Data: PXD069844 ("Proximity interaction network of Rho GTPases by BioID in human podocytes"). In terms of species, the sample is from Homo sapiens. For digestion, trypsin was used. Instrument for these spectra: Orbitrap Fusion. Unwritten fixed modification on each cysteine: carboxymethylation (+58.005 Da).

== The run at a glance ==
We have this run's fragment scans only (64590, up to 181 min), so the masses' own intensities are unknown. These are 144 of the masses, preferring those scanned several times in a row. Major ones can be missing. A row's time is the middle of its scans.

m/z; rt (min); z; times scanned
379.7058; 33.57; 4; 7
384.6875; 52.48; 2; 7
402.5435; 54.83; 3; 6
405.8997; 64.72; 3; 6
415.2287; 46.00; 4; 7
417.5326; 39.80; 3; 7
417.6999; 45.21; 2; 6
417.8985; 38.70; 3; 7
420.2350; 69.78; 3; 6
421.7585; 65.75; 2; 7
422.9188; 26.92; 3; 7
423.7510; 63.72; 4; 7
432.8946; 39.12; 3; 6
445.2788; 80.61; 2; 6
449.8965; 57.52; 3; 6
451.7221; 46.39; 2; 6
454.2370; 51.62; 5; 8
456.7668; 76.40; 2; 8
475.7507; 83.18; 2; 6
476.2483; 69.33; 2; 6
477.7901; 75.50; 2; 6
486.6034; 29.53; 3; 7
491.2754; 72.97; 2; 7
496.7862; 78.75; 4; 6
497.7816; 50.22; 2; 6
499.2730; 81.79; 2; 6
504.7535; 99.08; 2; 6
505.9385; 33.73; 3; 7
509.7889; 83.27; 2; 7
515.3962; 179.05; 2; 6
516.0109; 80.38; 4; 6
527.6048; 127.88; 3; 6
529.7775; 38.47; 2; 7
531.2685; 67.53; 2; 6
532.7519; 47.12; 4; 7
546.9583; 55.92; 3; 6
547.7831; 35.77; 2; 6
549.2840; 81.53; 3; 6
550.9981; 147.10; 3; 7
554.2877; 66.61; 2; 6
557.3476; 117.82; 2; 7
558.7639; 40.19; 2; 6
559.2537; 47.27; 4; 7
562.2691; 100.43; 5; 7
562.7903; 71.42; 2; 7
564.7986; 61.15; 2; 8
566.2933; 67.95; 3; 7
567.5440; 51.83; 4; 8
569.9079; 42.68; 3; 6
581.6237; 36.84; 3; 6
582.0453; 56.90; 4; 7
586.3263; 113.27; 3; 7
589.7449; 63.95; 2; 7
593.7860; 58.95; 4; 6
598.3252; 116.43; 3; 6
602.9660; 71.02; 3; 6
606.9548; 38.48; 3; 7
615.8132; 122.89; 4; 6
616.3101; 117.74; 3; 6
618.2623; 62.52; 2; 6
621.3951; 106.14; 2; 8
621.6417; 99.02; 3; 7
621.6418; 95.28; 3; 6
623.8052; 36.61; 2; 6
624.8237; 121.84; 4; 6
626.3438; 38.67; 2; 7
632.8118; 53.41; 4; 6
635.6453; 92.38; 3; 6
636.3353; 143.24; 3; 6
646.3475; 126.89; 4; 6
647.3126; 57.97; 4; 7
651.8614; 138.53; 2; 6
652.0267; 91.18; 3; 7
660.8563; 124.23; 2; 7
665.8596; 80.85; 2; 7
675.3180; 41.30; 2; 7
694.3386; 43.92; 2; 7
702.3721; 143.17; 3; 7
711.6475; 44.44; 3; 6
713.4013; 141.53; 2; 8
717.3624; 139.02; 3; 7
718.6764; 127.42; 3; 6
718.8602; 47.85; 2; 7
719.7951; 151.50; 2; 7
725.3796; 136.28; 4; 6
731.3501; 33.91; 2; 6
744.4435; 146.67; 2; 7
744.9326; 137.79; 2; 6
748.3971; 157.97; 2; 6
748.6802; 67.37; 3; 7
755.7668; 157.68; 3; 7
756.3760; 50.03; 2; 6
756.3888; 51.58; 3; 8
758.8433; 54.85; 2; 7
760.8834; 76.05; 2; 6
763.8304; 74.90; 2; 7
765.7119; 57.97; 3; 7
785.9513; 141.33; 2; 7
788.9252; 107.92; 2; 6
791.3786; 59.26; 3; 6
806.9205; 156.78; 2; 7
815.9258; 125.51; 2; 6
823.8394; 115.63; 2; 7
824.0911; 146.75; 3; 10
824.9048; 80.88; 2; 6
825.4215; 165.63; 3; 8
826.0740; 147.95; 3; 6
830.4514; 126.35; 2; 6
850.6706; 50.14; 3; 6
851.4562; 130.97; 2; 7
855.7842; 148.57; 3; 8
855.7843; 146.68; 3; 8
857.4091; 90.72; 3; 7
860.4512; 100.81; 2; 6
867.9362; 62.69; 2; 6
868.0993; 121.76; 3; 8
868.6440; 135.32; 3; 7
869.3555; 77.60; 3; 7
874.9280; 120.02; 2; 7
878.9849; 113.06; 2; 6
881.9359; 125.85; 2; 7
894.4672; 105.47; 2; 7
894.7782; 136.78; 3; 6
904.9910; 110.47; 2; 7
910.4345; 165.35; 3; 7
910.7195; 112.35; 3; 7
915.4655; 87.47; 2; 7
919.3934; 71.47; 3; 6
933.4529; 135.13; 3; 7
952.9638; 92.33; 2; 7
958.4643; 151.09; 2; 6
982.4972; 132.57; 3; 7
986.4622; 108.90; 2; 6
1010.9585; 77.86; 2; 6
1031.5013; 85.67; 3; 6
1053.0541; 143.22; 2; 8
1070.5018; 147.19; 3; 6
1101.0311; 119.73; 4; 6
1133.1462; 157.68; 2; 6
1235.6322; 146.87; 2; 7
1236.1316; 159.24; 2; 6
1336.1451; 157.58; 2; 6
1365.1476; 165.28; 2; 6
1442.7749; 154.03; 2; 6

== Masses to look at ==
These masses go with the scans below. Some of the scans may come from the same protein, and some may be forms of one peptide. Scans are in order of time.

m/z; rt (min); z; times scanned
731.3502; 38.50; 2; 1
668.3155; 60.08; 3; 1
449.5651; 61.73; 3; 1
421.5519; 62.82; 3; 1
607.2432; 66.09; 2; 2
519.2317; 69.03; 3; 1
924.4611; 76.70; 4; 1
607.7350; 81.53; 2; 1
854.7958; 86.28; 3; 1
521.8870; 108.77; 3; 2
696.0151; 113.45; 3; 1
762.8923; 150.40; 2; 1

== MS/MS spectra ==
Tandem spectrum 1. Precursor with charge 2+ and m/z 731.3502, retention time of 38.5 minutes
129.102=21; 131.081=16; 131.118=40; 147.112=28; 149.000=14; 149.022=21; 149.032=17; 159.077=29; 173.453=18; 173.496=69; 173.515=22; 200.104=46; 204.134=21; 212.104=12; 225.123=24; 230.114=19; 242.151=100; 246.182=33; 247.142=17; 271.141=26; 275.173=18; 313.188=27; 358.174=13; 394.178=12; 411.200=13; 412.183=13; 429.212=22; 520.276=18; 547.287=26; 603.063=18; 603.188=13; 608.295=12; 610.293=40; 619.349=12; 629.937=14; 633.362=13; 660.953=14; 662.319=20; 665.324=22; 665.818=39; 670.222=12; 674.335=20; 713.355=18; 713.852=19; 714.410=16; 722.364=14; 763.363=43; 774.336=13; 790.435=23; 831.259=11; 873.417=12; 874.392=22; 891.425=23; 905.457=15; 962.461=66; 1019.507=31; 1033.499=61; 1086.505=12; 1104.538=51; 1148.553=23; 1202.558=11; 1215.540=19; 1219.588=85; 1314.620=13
Peak assignments: none
Possible identities: unknown

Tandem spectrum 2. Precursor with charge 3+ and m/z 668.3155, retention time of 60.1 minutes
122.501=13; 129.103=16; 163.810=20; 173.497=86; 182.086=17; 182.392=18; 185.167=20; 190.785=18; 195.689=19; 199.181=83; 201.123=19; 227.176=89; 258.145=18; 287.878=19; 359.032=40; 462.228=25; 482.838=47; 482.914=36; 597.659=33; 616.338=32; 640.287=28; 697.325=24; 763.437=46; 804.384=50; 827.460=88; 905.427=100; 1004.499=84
Peak assignments: none
Possible identities: unassigned

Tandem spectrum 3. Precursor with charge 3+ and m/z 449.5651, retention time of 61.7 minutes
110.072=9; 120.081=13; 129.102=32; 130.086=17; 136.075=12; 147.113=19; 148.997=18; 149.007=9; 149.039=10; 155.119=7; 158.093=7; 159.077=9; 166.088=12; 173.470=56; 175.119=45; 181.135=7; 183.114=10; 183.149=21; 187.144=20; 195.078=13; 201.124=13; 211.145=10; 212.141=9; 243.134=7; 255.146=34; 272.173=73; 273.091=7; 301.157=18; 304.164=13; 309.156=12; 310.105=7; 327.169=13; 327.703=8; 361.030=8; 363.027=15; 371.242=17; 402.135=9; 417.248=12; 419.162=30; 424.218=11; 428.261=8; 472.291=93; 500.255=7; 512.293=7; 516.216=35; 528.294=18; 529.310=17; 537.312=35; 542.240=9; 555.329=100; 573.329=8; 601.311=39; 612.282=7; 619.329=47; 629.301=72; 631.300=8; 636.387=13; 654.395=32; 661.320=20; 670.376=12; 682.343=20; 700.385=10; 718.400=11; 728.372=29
Peak assignments: 175.119 -> y1 +R; 272.173 -> y2 +P; 371.242 -> y3 +V; 472.291 -> y4 +T; 619.329 -> y5 +M[Oxidation]; 718.400 -> y6 +V; 419.162 -> b3 +KCE; 516.216 -> b4 +P; 629.301 -> b5 +I; 728.372 -> b6 +V; 158.093 -> y1-17; 255.146 -> y2-17; 555.329 -> y5-64; 601.311 -> y5-18; 654.395 -> y6-64; 700.385 -> y6-18; 273.091 -> b2-17; 402.135 -> b3-17; 612.282 -> b5-17; 183.114 -> TV-18 internal; 183.149 -> PI-28 internal; 201.124 -> TV internal; 211.145 -> PI internal
Possible identities:
1) KCEPIVM[Oxidation]TVPR - 99%

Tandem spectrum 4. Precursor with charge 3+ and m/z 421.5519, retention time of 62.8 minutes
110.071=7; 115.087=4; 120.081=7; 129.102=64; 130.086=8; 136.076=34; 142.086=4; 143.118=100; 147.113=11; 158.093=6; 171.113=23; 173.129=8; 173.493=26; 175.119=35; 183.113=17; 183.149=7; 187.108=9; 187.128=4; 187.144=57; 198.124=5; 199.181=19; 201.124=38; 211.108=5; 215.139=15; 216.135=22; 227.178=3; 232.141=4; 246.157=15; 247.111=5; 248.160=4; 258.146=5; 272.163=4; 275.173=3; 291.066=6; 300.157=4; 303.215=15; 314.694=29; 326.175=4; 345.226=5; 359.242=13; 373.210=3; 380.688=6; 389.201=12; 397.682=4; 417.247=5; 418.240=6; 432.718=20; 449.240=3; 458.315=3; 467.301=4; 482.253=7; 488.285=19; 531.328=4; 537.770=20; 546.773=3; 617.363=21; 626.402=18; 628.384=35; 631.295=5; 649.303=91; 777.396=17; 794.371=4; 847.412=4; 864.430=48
Peak assignments: 175.119 -> y1 +R; 246.157 -> y2 +A; 359.242 -> y3 +I; 488.285 -> y4 +E; 649.303 -> y5 +C; 777.396 -> y6 +K; 389.201 -> y6^2; 864.430 -> y7 +S; 432.718 -> y7^2; 482.253 -> y8^2 +V; 546.773 -> y9^2 +E; 171.113 -> b2 +GL; 300.157 -> b3 +E; 158.093 -> y1-17; 631.295 -> y5-18; 380.688 -> y6-17^2; 537.770 -> y9-18^2; 143.118 -> a2; 272.163 -> a3; 187.108 -> VS internal; 198.124 -> SK-18 internal; 216.135 -> SK internal; 291.066 -> CE internal
Possible identities:
1) GLEVSKCEIAR - 99%

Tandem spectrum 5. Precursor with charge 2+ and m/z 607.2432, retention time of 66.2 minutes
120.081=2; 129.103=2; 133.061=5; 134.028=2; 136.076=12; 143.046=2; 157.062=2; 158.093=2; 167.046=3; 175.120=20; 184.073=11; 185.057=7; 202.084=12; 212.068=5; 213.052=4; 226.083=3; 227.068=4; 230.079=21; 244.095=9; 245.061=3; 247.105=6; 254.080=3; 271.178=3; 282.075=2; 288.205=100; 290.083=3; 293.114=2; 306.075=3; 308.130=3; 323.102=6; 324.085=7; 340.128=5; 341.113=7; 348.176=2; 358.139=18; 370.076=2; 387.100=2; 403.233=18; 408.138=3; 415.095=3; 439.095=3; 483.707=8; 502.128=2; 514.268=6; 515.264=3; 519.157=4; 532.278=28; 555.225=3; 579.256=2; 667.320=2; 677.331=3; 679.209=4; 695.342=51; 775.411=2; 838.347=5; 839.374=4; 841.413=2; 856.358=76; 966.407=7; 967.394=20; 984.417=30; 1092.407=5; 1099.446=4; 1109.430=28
Peak assignments: 175.120 -> y1 +R; 288.205 -> y2 +I; 403.233 -> y3 +D; 532.278 -> y4 +E; 695.342 -> y5 +Y; 348.176 -> y5^2; 856.358 -> y6 +C; 984.417 -> y7 +Q; 1099.446 -> y8 +D; 230.079 -> b2 +ND; 358.139 -> b3 +Q; 519.157 -> b4 +C; 158.093 -> y1-17; 271.178 -> y2-17; 514.268 -> y4-18; 677.331 -> y5-18; 838.347 -> y6-18; 966.407 -> y7-18; 967.394 -> y7-17; 483.707 -> y7-18^2; 212.068 -> b2-18; 213.052 -> b2-17; 340.128 -> b3-18; 341.113 -> b3-17; 502.128 -> b4-17; 202.084 -> a2; 244.095 -> DQ internal; 290.083 -> QC internal; 293.114 -> YE internal; 136.076 -> immonium Y
Possible identities:
1) NDQCYEDIR - 99%

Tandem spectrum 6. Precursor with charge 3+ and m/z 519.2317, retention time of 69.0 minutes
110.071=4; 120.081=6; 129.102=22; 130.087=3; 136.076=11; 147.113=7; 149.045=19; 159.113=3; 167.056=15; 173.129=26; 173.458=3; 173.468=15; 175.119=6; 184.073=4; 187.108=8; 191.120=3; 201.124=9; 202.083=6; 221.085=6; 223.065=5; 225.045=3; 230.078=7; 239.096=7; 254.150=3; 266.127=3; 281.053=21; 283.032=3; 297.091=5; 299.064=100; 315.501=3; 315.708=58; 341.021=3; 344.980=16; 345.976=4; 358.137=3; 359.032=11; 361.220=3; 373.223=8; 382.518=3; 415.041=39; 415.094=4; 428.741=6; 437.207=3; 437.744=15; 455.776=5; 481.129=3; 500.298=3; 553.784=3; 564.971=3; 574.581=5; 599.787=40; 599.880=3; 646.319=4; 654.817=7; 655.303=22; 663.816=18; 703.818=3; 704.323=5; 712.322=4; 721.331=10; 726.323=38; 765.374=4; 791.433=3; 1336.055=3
Relative to scan 5, the neutral mass is about 342.20 Da heavier. Recurring here: scan 5's b2, b3 and y1.
Peak assignments: 175.119 -> y1 +R; 361.220 -> y3 +VS; 315.708 -> y5^2 +IR; 373.223 -> y6^2 +D; 437.744 -> y7^2 +E; 599.787 -> y9^2 +CY; 663.816 -> y10^2 +Q; 721.331 -> y11^2 +D; 230.078 -> b2 +ND; 358.137 -> b3 +Q; 500.298 -> y4-17; 428.741 -> y7-18^2; 654.817 -> y10-18^2; 655.303 -> y10-17^2; 712.322 -> y11-18^2; 202.083 -> a2; 136.076 -> immonium Y
Possible identities:
1) NDQCYEDIRVSR - 99%

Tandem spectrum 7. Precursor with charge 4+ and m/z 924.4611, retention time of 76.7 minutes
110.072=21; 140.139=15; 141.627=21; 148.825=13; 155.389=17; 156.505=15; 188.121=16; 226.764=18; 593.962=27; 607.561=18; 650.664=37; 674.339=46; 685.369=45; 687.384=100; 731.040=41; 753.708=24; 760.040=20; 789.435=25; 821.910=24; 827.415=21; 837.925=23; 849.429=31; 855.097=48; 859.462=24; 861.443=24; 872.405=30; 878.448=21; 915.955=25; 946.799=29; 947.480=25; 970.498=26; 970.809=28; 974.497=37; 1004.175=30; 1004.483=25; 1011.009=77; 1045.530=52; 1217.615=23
Peak assignments: 687.384 -> y7; 859.462 -> y9 +AT; 974.497 -> y10 +D; 1045.530 -> y11 +A; 1217.615 -> y13 +TA; 837.925 -> y18^2; 1004.175 -> y32^3; 685.369 -> b6; 821.910 -> b16^2; 593.962 -> b17^3 +H; 650.664 -> b19^3 +LG; 1011.009 -> b20^2 +A; 674.339 -> b20^3; 110.072 -> immonium H
Possible identities:
1) RNVLSDSRPAM[Oxidation]APGSSHLGAPASTTTAADATPSGSLAR - 90%

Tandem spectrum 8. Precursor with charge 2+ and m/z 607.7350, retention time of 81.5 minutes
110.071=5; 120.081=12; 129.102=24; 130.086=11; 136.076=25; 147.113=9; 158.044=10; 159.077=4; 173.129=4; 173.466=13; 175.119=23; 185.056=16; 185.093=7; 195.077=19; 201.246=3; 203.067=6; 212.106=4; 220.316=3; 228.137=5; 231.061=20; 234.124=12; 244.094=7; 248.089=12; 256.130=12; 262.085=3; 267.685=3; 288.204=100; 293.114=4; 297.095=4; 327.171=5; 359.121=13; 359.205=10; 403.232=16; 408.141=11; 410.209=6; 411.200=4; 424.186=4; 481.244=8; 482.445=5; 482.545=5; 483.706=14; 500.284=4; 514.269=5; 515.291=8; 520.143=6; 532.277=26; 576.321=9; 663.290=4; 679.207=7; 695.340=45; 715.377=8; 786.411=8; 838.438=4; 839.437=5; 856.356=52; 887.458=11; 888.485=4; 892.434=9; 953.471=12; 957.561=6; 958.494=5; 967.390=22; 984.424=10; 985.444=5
Against scan 5, the neutral mass is about 0.98 Da heavier. The peaks in common include scan 5's y1, y2, y3, y4, y5, y6 and y7. Moved by the same mass: scan 5's b2 to 231.061, b3 to 359.121, b4 to 520.143.
Peak assignments: 175.119 -> y1 +R; 288.204 -> y2 +I; 403.232 -> y3 +D; 532.277 -> y4 +E; 695.340 -> y5 +Y; 856.356 -> y6 +C; 984.424 -> y7 +Q; 231.061 -> b2 +N[Deamidated]D; 359.121 -> b3 +Q; 520.143 -> b4 +C; 514.269 -> y4-18; 967.390 -> y7-17; 483.706 -> y7-18^2; 203.067 -> a2; 244.094 -> DQ internal; 293.114 -> YE internal; 408.141 -> YED internal; 136.076 -> immonium Y
Possible identities:
1) N[Deamidated]DQCYEDIR - 98%

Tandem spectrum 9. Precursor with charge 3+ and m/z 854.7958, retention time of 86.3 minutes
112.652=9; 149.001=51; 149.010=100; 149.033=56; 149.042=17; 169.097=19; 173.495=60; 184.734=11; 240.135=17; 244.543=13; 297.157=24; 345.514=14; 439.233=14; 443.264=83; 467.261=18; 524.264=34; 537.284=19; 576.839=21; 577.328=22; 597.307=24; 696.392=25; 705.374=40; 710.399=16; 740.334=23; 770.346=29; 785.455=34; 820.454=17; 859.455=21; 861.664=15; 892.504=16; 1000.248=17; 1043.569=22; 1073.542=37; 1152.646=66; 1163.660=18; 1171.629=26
Peak assignments: 443.264 -> y5; 785.455 -> y9; 1152.646 -> y13; 696.392 -> y16^2 +PAA; 537.284 -> b5; 705.374 -> b7 +PA; 859.455 -> b9 +PG; 1043.569 -> b11 +LA; 1171.629 -> b12 +Q; 240.135 -> PAA internal; 297.157 -> AQP internal
Possible identities:
1) AQHLSPAPGLAQPAAPAQASAAIPAAGK - 90%

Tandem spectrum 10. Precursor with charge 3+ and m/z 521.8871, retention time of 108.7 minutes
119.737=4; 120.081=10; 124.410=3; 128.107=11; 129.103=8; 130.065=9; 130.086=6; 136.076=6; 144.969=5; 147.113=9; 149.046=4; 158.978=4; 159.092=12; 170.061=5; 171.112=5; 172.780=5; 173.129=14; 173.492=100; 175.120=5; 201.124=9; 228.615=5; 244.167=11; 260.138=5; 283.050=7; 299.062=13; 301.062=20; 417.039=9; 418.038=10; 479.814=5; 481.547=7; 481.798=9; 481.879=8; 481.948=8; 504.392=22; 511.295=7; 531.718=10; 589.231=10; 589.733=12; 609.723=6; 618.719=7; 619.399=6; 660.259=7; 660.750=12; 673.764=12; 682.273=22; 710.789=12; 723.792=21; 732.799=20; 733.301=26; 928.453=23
Peak assignments: 147.113 -> y1 +K; 244.167 -> y2 +P; 589.231 -> y10^2; 682.273 -> y11^2 +W; 732.799 -> y12^2 +T; 201.124 -> b2 +VT; 129.103 -> y1-18; 130.086 -> y1-17; 673.764 -> y11-17^2; 723.792 -> y12-18^2; 173.129 -> a2; 120.081 -> immonium F; 159.092 -> immonium W; 589.733 -> y10^2 M+1; 733.301 -> y12^2 M+1
Possible identities:
1) VTWDSTFCAVNPK with a calcium ion in place of two protons (+37.947 Da) (unlocalised) - 40%

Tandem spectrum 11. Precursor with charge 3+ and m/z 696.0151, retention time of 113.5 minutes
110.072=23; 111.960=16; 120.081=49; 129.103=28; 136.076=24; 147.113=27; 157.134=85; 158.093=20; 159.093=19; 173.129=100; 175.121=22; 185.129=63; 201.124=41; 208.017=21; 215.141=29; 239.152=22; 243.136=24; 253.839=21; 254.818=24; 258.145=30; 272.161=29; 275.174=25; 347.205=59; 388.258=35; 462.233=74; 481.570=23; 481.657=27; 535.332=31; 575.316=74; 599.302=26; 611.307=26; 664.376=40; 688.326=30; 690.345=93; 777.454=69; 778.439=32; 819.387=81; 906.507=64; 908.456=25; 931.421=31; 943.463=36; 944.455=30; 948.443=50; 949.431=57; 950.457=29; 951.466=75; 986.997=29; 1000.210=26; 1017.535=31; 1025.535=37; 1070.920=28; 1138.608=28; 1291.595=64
Peak assignments: 175.121 -> y1 +R; 347.205 -> y3 +TA; 462.233 -> y4 +D; 575.316 -> y5 +L; 690.345 -> y6 +D; 819.387 -> y7 +E; 948.443 -> y8 +E; 1291.595 -> y11 +TEL; 951.466 -> y17^2; 185.129 -> b2 +LA; 272.161 -> b3 +S; 1025.535 -> b10; 1138.608 -> b11 +L; 158.093 -> y1-17; 157.134 -> a2; 173.129 -> SL-28 internal; 201.124 -> SL internal; 215.141 -> EL-28 internal; 243.136 -> EL internal; 110.072 -> immonium H
Possible identities:
1) LASLSSHVTELEEDLDTAR - 99%

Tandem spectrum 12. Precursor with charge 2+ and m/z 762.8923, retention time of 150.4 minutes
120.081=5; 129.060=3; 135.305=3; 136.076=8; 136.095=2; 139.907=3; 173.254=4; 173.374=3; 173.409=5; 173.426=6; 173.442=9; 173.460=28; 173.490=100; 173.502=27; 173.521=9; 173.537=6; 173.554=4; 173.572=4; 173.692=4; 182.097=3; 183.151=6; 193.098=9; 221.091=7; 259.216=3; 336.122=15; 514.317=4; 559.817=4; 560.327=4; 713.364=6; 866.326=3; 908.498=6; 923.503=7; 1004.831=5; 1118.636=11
Peak assignments: 908.498 -> y7; 1118.636 -> y9 +PL; 559.817 -> y9^2; 221.091 -> b2 +GY; 336.122 -> b3 +D; 193.098 -> a2; 120.081 -> immonium F; 136.076 -> immonium Y
Possible identities:
1) GYDAPLCNLLLFK - 90%

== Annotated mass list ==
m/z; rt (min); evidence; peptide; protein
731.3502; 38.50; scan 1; unknown; -
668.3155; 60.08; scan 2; unknown; -
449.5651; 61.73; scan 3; KCEPIVM[Oxidation]TVPR; CORO1B
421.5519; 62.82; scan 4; GLEVSKCEIAR; CORO1B
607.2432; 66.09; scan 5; NDQCYEDIR; CORO1B
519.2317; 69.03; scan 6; NDQCYEDIRVSR; CORO1B
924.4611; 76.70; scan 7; RNVLSDSRPAM[Oxidation]APGSSHLGAPASTTTAADATPSGSLAR; CORO1B
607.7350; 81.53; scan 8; N[Deamidated]DQCYEDIR; CORO1B
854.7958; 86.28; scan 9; AQHLSPAPGLAQPAAPAQASAAIPAAGK; SARG
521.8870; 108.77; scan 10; VTWDSTFCAVNPK + a calcium ion in place of two protons (+37.947 Da) (site open) (only a guess); CORO1B, if the peptide is right
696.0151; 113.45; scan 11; LASLSSHVTELEEDLDTAR; PPFIA1
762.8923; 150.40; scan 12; GYDAPLCNLLLFK; ACSL4

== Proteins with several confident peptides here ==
- Scans 3, 4, 5, 6, 7 and 8: 5 peptides of Coronin-1B (CORO1B, Q9BR76). These scans cover residues 22-33, 326-336, 344-354 and 409-446 of its 489 residues. Scan 10 may belong here too.